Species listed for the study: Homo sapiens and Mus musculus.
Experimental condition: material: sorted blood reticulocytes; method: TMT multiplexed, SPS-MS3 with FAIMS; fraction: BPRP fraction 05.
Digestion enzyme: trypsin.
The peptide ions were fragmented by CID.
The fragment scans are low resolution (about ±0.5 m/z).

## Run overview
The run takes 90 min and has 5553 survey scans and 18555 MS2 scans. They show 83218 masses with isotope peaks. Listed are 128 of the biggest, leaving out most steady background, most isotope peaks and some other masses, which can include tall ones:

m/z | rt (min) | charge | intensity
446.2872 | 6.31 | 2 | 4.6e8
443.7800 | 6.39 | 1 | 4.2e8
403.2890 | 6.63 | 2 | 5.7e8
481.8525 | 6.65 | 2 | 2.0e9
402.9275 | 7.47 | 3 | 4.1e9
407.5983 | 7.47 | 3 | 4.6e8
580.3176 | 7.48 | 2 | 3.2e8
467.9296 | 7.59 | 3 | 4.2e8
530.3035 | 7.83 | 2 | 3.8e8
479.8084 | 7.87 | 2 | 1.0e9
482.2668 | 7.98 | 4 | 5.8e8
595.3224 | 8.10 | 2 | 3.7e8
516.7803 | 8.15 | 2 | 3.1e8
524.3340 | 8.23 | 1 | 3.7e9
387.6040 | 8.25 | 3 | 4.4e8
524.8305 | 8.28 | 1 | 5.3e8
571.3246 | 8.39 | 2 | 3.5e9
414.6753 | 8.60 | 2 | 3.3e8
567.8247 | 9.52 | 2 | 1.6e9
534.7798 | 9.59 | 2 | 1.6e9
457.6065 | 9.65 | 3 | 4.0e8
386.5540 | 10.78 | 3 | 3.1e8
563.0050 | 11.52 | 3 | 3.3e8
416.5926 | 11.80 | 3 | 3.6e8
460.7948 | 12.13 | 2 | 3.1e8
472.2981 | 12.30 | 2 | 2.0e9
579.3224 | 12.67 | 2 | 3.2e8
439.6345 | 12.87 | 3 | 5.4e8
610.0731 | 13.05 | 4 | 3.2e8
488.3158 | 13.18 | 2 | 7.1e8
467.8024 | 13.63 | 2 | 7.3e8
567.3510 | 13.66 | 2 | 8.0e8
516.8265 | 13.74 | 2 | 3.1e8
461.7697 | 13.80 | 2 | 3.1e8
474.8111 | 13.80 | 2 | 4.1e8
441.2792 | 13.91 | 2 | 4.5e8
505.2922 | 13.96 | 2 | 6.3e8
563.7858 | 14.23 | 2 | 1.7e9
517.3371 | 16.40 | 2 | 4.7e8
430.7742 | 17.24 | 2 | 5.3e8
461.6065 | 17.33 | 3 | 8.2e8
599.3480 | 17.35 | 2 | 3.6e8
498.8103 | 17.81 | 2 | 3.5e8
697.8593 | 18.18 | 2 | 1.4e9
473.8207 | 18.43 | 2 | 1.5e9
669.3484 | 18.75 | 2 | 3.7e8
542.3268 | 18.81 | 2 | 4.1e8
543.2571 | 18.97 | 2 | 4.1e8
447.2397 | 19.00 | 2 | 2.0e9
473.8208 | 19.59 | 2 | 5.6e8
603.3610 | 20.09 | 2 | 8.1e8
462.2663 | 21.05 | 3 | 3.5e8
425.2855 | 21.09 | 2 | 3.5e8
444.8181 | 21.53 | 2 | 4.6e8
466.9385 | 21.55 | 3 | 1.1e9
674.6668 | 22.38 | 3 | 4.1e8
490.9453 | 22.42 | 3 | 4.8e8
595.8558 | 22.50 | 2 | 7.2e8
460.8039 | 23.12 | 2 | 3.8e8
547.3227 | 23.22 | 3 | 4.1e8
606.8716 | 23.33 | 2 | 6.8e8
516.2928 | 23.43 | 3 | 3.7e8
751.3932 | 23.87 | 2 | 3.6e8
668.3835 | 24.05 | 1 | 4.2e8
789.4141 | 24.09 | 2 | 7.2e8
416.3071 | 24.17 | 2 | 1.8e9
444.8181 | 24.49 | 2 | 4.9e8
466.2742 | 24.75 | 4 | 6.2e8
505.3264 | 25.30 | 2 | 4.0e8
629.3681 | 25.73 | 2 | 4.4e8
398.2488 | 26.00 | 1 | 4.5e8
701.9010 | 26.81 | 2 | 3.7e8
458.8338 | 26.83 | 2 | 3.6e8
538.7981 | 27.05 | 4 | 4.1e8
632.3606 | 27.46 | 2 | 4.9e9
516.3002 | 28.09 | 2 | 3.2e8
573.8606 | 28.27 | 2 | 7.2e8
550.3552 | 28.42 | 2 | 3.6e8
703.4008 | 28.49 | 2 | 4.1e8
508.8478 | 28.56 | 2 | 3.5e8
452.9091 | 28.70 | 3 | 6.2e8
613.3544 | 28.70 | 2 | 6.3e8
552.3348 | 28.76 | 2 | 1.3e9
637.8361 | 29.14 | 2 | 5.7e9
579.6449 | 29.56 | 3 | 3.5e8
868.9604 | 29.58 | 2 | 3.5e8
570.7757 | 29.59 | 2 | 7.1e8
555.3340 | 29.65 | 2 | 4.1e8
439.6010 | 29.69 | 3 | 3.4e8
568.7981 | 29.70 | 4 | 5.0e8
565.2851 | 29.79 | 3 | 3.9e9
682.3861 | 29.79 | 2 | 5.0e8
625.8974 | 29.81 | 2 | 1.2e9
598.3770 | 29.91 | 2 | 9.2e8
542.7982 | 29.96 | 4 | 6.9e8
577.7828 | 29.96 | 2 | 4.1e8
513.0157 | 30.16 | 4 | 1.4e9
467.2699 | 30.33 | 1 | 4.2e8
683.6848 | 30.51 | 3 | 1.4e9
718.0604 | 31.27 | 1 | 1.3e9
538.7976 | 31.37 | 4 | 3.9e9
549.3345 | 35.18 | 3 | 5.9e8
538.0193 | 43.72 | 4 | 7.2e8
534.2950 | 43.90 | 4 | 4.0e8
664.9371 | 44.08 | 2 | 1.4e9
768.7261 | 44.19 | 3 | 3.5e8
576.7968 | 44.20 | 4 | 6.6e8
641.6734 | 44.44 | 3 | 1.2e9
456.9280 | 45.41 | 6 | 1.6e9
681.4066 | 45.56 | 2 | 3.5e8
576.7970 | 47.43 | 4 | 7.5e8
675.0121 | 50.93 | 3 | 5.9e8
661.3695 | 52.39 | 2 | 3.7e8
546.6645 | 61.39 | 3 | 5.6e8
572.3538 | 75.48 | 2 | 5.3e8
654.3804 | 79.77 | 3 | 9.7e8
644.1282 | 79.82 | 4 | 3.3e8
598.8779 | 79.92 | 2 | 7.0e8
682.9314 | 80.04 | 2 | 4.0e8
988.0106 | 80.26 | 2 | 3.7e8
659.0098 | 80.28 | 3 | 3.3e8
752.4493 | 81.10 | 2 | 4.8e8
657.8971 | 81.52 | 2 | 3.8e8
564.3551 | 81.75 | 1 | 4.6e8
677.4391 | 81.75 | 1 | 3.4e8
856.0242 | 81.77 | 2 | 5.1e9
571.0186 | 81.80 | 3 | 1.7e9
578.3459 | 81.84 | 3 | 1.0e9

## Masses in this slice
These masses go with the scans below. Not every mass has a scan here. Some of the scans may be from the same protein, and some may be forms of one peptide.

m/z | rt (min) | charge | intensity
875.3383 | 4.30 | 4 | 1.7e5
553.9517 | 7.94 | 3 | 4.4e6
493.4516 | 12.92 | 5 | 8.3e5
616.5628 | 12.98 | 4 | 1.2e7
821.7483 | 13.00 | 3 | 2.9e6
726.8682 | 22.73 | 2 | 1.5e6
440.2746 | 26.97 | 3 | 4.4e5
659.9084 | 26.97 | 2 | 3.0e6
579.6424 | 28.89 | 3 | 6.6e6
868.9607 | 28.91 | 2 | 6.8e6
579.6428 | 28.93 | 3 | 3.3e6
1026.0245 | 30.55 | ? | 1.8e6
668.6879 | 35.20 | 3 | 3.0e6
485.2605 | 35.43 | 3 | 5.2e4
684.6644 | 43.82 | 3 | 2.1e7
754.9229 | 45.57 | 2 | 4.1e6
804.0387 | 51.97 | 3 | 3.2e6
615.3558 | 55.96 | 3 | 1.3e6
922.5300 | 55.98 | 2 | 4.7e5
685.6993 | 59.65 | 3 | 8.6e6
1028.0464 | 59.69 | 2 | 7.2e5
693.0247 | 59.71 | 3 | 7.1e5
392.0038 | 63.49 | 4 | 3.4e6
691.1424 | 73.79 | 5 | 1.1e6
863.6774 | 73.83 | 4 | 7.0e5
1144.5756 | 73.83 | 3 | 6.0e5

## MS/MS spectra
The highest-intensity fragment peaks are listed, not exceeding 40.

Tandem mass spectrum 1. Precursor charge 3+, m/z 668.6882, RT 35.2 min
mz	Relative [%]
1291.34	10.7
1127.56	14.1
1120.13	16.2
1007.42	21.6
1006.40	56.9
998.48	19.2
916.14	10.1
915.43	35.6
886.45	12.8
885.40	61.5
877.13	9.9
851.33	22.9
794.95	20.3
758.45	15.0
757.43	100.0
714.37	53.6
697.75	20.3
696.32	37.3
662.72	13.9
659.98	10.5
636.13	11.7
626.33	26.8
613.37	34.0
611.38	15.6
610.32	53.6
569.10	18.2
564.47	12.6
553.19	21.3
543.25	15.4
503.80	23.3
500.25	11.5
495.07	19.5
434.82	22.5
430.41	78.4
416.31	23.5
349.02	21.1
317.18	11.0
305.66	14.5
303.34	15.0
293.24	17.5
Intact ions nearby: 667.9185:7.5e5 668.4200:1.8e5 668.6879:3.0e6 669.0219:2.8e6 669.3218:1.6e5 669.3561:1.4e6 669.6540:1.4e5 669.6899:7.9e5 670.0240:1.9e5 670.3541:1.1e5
Identified fragments:
416.31 → y3
553.19 → y4
610.32 → y5
305.66 → y5²⁺
757.43 → y6
885.40 → y7
998.48 → y8
500.25 → y8²⁺
1127.56 → y9
564.47 → y9²⁺
696.32 → y11²⁺
317.18 → b1
613.37 → b4
714.37 → b5
1006.40 → b7
503.80 → b7²⁺
697.75 → b10²⁺
794.95 → b12²⁺
851.33 → b13²⁺
915.43 → b14²⁺
662.72 → precursor-H2O³⁺
611.38 → y5 13C
758.45 → y6 13C
886.45 → y7 13C
1007.42 → b7 13C
Best match: (tmt)-SPQATYEIQFGHLQR
Reliability: 99%

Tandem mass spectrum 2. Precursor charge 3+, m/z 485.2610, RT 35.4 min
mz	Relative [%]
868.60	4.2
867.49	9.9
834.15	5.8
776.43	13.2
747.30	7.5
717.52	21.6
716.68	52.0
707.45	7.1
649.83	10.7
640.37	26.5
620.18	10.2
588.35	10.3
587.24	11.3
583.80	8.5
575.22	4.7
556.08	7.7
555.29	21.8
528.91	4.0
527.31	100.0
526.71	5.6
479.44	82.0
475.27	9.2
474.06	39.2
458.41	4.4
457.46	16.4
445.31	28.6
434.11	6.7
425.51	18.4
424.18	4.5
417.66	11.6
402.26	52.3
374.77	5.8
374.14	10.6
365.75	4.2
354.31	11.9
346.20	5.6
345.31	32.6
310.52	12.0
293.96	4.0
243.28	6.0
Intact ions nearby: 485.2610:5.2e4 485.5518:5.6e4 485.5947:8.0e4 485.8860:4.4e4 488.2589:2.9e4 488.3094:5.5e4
Identified fragments:
345.31 → y3
474.06 → y4
587.24 → y5
747.30 → y6
374.14 → y6²⁺
417.66 → y7²⁺
457.46 → b2
620.18 → b3
707.45 → b4
354.31 → b4²⁺
867.49 → b5
434.11 → b5²⁺
555.29 → b7²⁺
583.80 → b8²⁺
640.37 → b9²⁺
479.44 → precursor-H2O³⁺
458.41 → b2 13C
868.60 → b5 13C
Best match: (tmt)-QVYSC(cam)LEGLR
Reliability: 99%

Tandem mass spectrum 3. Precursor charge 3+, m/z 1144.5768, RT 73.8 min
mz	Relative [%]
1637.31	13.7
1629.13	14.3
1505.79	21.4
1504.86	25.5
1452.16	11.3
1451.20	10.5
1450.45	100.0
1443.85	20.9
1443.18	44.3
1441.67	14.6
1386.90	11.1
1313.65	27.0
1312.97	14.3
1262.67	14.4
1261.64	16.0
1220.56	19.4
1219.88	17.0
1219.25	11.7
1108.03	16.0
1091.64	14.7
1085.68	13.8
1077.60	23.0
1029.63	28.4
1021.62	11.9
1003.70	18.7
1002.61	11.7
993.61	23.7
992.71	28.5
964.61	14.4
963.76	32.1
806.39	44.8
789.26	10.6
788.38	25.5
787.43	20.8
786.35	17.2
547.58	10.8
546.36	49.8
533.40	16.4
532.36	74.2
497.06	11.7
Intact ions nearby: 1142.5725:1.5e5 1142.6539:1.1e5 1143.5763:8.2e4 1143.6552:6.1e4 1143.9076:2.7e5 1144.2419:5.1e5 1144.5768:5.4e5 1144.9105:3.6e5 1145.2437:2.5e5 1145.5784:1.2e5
Identified fragments:
532.36 → y2
992.71 → y6
497.06 → y6²⁺
1261.64 → y9
963.76 → y14²⁺
1077.60 → y16²⁺
1312.97 → y20²⁺
1443.18 → y22²⁺
546.36 → b3
806.39 → b5
1002.61 → b7
1504.86 → b11
1219.88 → b19²⁺
788.38 → b5-H2O
533.40 → y2 13C
789.26 → b5-H2O 13C
1262.67 → y9 13C
1505.79 → b11 13C
Best match: (tmt)-SNDLFPVHHLDNNEFC(cam)PGDFVVDK(tmt)R via the M+2 peak
Reliability: 50%
Alternative assignments: (tmt)-SNDLFPVHHLDNN(deam)EFC(cam)PGDFVVDK(tmt)R via the M+1 peak 20%; (tmt)-SNDLFPVHHLDN(deam)NEFC(cam)PGDFVVDK(tmt)R via the M+1 peak 15%
The 1 Da shift has two readings: isotope or deamidation.

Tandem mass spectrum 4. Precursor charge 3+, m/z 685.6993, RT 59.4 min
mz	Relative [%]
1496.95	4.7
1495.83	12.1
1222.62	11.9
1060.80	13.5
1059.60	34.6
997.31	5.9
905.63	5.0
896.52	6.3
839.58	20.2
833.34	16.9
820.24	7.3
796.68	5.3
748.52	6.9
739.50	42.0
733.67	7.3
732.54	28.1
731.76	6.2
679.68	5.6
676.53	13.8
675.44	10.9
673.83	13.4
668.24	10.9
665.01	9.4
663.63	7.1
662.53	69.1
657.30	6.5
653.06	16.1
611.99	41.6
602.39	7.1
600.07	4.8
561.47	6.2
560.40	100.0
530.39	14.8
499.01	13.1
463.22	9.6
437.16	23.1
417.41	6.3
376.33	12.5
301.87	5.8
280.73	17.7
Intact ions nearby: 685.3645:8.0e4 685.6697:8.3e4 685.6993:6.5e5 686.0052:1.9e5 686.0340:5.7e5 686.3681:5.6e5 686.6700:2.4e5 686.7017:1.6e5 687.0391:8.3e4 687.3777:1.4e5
Identified fragments:
376.33 → y1
463.22 → y2
560.40 → y3
280.73 → y3²⁺
675.44 → y4
732.54 → y5
833.34 → y6
417.41 → y6²⁺
499.01 → y7²⁺
676.53 → b4
839.58 → b5
896.52 → b6
1059.60 → b7
530.39 → b7²⁺
1222.62 → b8
611.99 → b8²⁺
662.53 → b9²⁺
1495.83 → b11
748.52 → b11²⁺
600.07 → y9-H2O²⁺
739.50 → b11-H2O²⁺
679.68 → precursor-H2O³⁺
561.47 → y3 13C
733.67 → y5 13C
1060.80 → b7 13C
1496.95 → b11 13C
Best match: (tmt)-VLYAYGYYTGDPSK(tmt)
Reliability: 99%

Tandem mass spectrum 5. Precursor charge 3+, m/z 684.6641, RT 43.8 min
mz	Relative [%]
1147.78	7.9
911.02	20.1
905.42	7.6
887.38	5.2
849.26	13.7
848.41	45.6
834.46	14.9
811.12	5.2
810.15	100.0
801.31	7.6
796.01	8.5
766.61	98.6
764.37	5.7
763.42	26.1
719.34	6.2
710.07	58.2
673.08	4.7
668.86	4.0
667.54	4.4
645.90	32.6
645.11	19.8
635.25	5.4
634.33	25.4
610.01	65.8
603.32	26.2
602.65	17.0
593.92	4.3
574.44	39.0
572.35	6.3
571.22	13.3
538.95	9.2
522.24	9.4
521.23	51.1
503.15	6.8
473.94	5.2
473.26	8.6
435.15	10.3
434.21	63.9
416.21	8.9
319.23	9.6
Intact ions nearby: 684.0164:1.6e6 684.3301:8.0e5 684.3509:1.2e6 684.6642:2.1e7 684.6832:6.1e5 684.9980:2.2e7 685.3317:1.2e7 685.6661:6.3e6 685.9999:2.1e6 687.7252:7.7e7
Identified fragments:
319.23 → y3
434.21 → y4
521.23 → y5
634.33 → y6
763.42 → y7
834.46 → y8
905.42 → y9
602.65 → y12²⁺
667.54 → y13²⁺
719.34 → b5
848.41 → b6
473.26 → b7²⁺
538.95 → b8²⁺
574.44 → b9²⁺
610.01 → b10²⁺
645.11 → b11²⁺
710.07 → b12²⁺
766.61 → b13²⁺
810.15 → b14²⁺
911.02 → b16²⁺
416.21 → y4-H2O
503.15 → y5-H2O
887.38 → y9-H2O
593.92 → y12-H2O²⁺
435.15 → y4 13C
522.24 → y5 13C
635.25 → y6 13C
764.37 → y7 13C
849.26 → b6 13C
Best match: (tmt)-DSSSLEPMAAAELSDSGR
Reliability: 99%

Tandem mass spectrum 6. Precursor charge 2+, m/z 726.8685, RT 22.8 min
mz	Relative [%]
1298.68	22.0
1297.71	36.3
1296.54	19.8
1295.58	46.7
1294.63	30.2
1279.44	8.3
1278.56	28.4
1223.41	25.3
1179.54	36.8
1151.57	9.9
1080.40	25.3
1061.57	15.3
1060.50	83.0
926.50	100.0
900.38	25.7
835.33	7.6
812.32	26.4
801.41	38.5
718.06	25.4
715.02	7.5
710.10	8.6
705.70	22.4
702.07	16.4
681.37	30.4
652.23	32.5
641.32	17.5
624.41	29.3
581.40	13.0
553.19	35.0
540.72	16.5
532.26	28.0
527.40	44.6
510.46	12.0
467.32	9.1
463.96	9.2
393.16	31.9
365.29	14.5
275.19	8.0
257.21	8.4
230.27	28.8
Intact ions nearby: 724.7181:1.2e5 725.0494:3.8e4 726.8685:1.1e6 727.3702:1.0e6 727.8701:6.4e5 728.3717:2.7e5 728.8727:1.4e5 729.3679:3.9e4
Identified fragments:
527.40 → y5
641.32 → y6
801.41 → y7
900.38 → y8
1060.50 → y9
393.16 → b1
553.19 → b2
652.23 → b3
812.32 → b4
926.50 → b5
1080.40 → b7
1179.54 → b8
1278.56 → b9
257.21 → y2-NH3
365.29 → a1
624.41 → a3 or y6-NH3
718.06 → precursor-H2O²⁺
1061.57 → y9 13C
1279.44 → b9 13C
Best match: (tmt)-YC(cam)VC(cam)NPGVVR
Reliability: 99%

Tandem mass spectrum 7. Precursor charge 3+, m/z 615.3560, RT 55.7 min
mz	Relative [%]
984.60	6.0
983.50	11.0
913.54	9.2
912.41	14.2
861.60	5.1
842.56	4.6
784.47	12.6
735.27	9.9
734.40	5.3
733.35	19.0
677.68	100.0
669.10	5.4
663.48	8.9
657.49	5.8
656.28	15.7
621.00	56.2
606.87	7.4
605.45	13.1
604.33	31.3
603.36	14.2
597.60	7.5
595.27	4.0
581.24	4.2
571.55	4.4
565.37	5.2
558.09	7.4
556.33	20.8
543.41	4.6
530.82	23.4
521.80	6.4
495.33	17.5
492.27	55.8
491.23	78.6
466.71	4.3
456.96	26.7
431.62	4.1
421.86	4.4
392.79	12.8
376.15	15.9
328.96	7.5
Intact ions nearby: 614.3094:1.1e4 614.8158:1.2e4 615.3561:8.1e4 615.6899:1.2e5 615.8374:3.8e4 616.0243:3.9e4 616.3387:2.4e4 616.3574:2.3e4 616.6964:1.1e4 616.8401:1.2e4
Identified fragments:
376.15 → y1
491.23 → y2
604.33 → y3
733.35 → y4
466.71 → y6²⁺
530.82 → y7²⁺
595.27 → y8²⁺
656.28 → b4
784.47 → b5
392.79 → b5²⁺
912.41 → b6
456.96 → b6²⁺
983.50 → b7
556.33 → b8²⁺
621.00 → b9²⁺
677.68 → b10²⁺
735.27 → b11²⁺
521.80 → y7-H2O²⁺
605.45 → y3 13C
734.40 → y4 13C
913.54 → b6 13C
984.60 → b7 13C
Best match: (tmt)-LEALQQAQEIDK(tmt)
Reliability: 99%

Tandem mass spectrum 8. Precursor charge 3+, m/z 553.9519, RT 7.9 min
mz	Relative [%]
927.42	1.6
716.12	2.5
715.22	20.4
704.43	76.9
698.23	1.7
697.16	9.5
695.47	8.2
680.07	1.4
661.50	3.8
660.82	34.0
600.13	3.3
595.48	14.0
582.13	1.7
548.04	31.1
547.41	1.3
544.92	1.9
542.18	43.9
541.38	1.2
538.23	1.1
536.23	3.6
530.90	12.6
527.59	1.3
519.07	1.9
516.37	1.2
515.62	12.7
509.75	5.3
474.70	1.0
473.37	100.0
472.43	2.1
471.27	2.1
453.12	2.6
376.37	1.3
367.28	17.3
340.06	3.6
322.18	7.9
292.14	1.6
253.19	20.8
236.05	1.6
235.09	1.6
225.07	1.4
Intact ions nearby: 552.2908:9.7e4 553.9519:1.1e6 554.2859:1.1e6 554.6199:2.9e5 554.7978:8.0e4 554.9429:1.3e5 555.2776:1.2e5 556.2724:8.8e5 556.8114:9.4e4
Identified fragments:
367.28 → y2²⁺
473.37 → y4²⁺
530.90 → y5²⁺
595.48 → y6²⁺
660.82 → y7²⁺
704.43 → y8²⁺
515.62 → y9³⁺
253.19 → b2
340.06 → b3
471.27 → b4
600.13 → b5
715.22 → b6
695.47 → y8-H2O²⁺
322.18 → b3-H2O
453.12 → b4-H2O
697.16 → b6-H2O
548.04 → precursor-H2O³⁺
698.23 → b6-H2O 13C
716.12 → b6 13C
Best match: DHSMEDPDK(tmt)K(tmt)
Reliability: 99%

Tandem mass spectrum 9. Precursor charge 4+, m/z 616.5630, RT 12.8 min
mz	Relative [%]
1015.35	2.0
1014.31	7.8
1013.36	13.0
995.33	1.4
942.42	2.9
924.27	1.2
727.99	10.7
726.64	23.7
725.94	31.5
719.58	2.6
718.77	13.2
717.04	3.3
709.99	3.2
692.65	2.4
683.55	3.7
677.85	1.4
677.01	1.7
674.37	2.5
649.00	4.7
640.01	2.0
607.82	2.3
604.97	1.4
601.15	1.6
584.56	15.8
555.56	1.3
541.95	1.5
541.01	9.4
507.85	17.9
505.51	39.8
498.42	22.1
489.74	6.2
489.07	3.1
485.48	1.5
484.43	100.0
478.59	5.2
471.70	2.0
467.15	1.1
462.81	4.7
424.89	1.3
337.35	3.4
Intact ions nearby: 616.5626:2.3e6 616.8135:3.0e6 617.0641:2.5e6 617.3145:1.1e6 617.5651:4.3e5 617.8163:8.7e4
Identified fragments:
505.51 → y7²⁺
541.01 → y8²⁺
584.56 → y9²⁺
725.94 → y12²⁺
484.43 → y12³⁺
942.42 → b8
471.70 → b8²⁺
1013.36 → b9
649.00 → b12²⁺
727.99 → b14²⁺
717.04 → y12-H2O²⁺
498.42 → b9-H2O²⁺
718.77 → b14-H2O²⁺
1014.31 → b9 13C
Best match: DHTEQTETAPDASAPPSVRPK(tmt)
Reliability: 90%

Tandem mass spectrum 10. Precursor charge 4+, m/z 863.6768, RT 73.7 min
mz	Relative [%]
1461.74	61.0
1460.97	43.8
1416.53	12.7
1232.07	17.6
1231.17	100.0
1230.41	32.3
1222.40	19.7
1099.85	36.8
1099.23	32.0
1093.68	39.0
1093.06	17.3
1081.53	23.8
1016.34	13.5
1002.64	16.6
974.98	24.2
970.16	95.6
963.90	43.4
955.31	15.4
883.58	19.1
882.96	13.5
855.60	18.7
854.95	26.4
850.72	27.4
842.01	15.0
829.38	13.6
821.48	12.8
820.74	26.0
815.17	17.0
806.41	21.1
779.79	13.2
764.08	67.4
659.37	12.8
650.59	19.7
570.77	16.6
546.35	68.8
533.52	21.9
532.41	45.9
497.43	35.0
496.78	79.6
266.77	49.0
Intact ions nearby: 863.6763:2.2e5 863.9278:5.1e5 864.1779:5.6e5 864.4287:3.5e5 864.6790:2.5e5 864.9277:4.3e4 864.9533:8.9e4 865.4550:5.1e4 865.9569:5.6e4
Identified fragments:
532.41 → y2
266.77 → y2²⁺
496.78 → y6²⁺
963.90 → y14²⁺
850.72 → y19³⁺
882.96 → y20³⁺
546.35 → b3
659.37 → b4
806.41 → b5
1002.64 → b7
570.77 → b8²⁺
764.08 → b11²⁺
1016.34 → b15²⁺
1230.41 → b19²⁺
1460.97 → b23²⁺
1093.68 → b24³⁺
820.74 → b12²⁺ or b19³⁺
533.52 → y2 13C
Best match: (tmt)-SNDLFPVHHLDNNEFC(cam)PGDFVVDK(tmt)R, carrying a sodium ion in place of a proton (+21.982 Da) at an undetermined site
Reliability: 90%

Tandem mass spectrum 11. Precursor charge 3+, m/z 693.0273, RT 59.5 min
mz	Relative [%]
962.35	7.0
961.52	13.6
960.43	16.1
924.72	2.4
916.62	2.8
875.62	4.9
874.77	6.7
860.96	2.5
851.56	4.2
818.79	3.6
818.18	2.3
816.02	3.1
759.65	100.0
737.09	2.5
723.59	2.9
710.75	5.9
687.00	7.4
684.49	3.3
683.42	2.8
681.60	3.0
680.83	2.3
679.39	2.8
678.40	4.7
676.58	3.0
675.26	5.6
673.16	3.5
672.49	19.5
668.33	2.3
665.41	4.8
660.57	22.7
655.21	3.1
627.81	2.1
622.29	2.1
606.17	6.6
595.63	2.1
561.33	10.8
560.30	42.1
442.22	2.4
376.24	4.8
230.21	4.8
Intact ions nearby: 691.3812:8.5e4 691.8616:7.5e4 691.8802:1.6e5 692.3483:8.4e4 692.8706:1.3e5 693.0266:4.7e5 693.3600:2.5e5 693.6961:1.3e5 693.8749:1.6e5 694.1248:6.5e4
Identified fragments:
376.24 → y1
560.30 → y3
737.09 → y11²⁺
442.22 → b2
676.58 → b4
759.65 → b11²⁺
851.56 → b13²⁺
561.33 → y3 13C
Best match: (tmt)-VLYAYGYYTGDPSK(tmt) with a sodium ion in place of a proton (+21.982 Da) (unlocalised)
Reliability: 40%
Alternative assignments: another sequence or form 60%

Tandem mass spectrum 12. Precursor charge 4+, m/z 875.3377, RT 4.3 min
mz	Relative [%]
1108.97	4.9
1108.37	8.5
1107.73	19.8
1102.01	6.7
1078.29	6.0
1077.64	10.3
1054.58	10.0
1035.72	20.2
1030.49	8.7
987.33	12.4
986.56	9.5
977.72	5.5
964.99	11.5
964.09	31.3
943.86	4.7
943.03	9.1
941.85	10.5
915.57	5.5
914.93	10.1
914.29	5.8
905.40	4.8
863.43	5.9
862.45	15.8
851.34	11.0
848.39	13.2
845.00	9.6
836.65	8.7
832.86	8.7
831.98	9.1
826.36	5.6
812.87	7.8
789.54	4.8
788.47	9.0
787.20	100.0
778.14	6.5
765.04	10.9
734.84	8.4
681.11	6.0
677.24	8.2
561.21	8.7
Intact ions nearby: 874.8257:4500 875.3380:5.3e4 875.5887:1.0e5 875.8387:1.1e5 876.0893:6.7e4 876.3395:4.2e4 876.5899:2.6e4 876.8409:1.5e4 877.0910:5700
Identified fragments:
677.24 → y6
862.45 → y8
836.65 → y17²⁺
915.57 → y19²⁺
964.09 → y20²⁺
986.56 → b16²⁺
831.98 → b21³⁺
987.33 → b26³⁺
1107.73 → b30³⁺
787.20 → b11²⁺ or y7-H2O
863.43 → y8 13C
Best match: (tmt)-HRPQSSDC(cam)C(cam)SQPSAGSSC(cam)C(cam)GGGSGQHSGGC(cam)C(cam)
Reliability: 90%

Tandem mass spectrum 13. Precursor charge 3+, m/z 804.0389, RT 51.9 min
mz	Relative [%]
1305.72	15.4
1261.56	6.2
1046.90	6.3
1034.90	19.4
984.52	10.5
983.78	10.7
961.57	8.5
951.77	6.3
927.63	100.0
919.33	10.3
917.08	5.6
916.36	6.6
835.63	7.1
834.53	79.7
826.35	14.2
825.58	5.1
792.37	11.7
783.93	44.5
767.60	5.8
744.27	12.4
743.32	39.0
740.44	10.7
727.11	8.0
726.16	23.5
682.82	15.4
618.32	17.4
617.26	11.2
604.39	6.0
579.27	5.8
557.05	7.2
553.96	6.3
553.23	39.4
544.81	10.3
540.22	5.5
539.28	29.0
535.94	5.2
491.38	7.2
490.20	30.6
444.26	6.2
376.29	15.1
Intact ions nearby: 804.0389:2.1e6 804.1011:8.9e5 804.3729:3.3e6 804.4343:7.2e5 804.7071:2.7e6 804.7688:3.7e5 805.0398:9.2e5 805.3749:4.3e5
Identified fragments:
376.29 → y1
490.20 → y2
618.32 → y3
553.23 → y8²⁺
617.26 → y9²⁺
682.82 → y10²⁺
740.44 → y11²⁺
783.93 → y12²⁺
834.53 → y13²⁺
927.63 → y14²⁺
983.78 → y15²⁺
1034.90 → y16²⁺
444.26 → b4
557.05 → b5
743.32 → b6
1305.72 → b11
916.36 → y6-NH3
539.28 → b5-H2O
726.16 → b6-NH3
826.35 → b7-H2O
951.77 → b17-H2O²⁺
491.38 → y2 13C
727.11 → b6-NH3 13C
744.27 → b6 13C
Best match: DNLTLWTSDMQGDGEEQNK(tmt)
Reliability: 99%

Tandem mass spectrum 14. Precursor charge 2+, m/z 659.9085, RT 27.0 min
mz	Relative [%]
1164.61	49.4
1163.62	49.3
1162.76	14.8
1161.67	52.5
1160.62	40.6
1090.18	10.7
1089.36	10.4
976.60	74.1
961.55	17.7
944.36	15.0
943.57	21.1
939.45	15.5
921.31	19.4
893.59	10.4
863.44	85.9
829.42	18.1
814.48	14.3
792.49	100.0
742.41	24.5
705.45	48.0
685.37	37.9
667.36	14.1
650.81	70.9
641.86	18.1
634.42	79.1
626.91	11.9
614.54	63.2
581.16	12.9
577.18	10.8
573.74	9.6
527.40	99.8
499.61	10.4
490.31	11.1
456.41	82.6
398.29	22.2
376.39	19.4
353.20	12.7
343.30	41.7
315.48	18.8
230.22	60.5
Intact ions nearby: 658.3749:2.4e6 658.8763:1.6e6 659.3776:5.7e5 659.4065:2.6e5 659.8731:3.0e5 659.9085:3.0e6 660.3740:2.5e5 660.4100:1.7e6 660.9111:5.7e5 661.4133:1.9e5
Identified fragments:
376.39 → y1
490.31 → y2
634.42 → y4
705.45 → y5
353.20 → y5²⁺
792.49 → y6
863.44 → y7
976.60 → y8
343.30 → b1
456.41 → b2
527.40 → b3
614.54 → b4
685.37 → b5
742.41 → b6
829.42 → b7
943.57 → b8
650.81 → precursor-H2O²⁺
Best match: (tmt)-LLASAGSNK(tmt)
Reliability: 99%

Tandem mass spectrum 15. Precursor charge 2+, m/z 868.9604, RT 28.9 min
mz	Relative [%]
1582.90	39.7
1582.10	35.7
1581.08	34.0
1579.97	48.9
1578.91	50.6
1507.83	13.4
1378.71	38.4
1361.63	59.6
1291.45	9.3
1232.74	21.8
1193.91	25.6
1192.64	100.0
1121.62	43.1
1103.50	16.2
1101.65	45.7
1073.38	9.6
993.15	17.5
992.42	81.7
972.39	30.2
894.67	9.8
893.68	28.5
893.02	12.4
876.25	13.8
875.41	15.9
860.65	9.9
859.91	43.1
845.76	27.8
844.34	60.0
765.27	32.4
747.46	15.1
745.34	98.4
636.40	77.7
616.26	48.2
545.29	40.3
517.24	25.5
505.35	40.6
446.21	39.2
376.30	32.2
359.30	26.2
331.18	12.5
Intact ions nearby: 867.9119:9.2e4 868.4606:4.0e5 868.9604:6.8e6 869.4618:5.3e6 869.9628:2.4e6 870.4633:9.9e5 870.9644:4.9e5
Identified fragments:
376.30 → y1
505.35 → y2
636.40 → y3
765.27 → y4
893.68 → y5
992.42 → y6
1121.62 → y7
1192.64 → y8
1291.45 → y9
1378.71 → y10
359.30 → b1
446.21 → b2
545.29 → b3
616.26 → b4
745.34 → b5
844.34 → b6
972.39 → b7
1101.65 → b8
1232.74 → b9
1361.63 → b10
747.46 → y4-H2O
875.41 → y5-H2O
1103.50 → y7-H2O
331.18 → a1
517.24 → a3
859.91 → precursor-H2O²⁺
894.67 → y5 13C
Best match: (tmt)-ESVAEVQEMEK(tmt)
Reliability: 99%

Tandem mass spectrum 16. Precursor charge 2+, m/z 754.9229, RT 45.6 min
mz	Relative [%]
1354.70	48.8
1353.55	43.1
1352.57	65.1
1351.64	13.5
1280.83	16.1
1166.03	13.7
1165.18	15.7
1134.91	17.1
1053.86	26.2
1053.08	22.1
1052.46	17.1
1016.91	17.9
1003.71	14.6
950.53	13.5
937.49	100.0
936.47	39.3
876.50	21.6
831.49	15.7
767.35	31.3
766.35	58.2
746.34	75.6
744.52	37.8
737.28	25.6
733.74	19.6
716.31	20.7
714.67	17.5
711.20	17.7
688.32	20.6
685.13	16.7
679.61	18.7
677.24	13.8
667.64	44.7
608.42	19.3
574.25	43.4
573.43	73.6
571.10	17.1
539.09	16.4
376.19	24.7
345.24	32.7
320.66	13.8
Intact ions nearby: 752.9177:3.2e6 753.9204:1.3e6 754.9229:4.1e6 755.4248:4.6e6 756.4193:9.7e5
Identified fragments:
376.19 → y1
608.42 → y3
679.61 → y4
766.35 → y5
936.47 → y7
345.24 → b1
573.43 → b3
746.34 → precursor-H2O²⁺
767.35 → y5 13C
Best match: (tmt)-DIDGLSATMK(tmt)
Reliability: 98%

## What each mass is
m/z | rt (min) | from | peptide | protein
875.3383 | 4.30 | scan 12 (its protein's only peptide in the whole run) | (tmt)-HRPQSSDC(cam)C(cam)SQPSAGSSC(cam)C(cam)GGGSGQHSGGC(cam)C(cam) | LCE1F (rests on one peptide)
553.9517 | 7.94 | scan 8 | DHSMEDPDK(tmt)K(tmt) | Ube2o
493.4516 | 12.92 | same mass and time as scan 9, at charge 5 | DHTEQTETAPDASAPPSVRPK(tmt) | Ube2o
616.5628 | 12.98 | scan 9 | DHTEQTETAPDASAPPSVRPK(tmt) | Ube2o
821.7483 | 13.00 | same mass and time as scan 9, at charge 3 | DHTEQTETAPDASAPPSVRPK(tmt) | Ube2o
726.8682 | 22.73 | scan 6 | (tmt)-YC(cam)VC(cam)NPGVVR | Iqsec1
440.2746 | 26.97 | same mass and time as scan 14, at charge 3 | (tmt)-LLASAGSNK(tmt) | Nemf
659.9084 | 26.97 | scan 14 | (tmt)-LLASAGSNK(tmt) | Nemf
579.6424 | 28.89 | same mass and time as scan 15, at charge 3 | (tmt)-ESVAEVQEMEK(tmt) | Iqsec1
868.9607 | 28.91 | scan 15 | (tmt)-ESVAEVQEMEK(tmt) | Iqsec1
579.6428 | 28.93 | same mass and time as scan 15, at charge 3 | (tmt)-ESVAEVQEMEK(tmt) | Iqsec1
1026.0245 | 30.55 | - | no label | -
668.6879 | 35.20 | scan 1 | (tmt)-SPQATYEIQFGHLQR | Man2c1
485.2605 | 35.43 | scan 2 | (tmt)-QVYSC(cam)LEGLR | Ccdc51
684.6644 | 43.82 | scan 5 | (tmt)-DSSSLEPMAAAELSDSGR | Ube2o
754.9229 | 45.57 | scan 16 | (tmt)-DIDGLSATMK(tmt) | Ccdc51
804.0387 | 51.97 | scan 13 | DNLTLWTSDMQGDGEEQNK(tmt) | Ywhae
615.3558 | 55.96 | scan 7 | (tmt)-LEALQQAQEIDK(tmt) | Nemf
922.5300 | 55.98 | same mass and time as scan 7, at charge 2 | (tmt)-LEALQQAQEIDK(tmt) | Nemf
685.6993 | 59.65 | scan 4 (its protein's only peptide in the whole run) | (tmt)-VLYAYGYYTGDPSK(tmt) | Mgst3 (rests on one peptide)
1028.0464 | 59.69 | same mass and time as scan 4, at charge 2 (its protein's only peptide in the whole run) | (tmt)-VLYAYGYYTGDPSK(tmt) | Mgst3 (rests on one peptide)
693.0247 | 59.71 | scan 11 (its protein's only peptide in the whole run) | (tmt)-VLYAYGYYTGDPSK(tmt) plus a sodium ion in place of a proton (+21.982 Da), site not determined (only a guess) | Mgst3, if the peptide is right (rests on one peptide)
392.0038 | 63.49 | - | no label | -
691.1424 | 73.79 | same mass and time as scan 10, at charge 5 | (tmt)-SNDLFPVHHLDNNEFC(cam)PGDFVVDK(tmt)R + a sodium ion in place of a proton (+21.982 Da) (site open) | Ube2o
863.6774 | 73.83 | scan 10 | (tmt)-SNDLFPVHHLDNNEFC(cam)PGDFVVDK(tmt)R + a sodium ion in place of a proton (+21.982 Da) (site open) | Ube2o
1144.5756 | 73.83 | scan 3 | (tmt)-SNDLFPVHHLDNNEFC(cam)PGDFVVDK(tmt)R via the M+2 peak (uncertain) | Ube2o

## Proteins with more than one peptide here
- Scans 2 and 16: 2 peptides of Mitochondrial potassium channel (Ccdc51, Q3URS9). These scans cover residues 290-299 and 307-316 of its 406 residues.
- Scans 3, 5, 8, 9 and 10: 4 peptides of (E3-independent) E2 ubiquitin-conjugating enzyme UBE2O (Ube2o, Q6ZPJ3). These scans cover residues 404-413, 565-589, 1162-1179 and 1211-1231 of its 1288 residues.
- Scans 6 and 15: 2 peptides of IQ motif and SEC7 domain-containing protein 1 (Iqsec1, Q8R0S2). These scans cover residues 633-642 and 857-867 of its 961 residues.
- Scans 7 and 14: 2 peptides of Ribosome quality control complex subunit NEMF (Nemf, Q8CCP0). These scans cover residues 334-345 and 886-894 of its 1064 residues.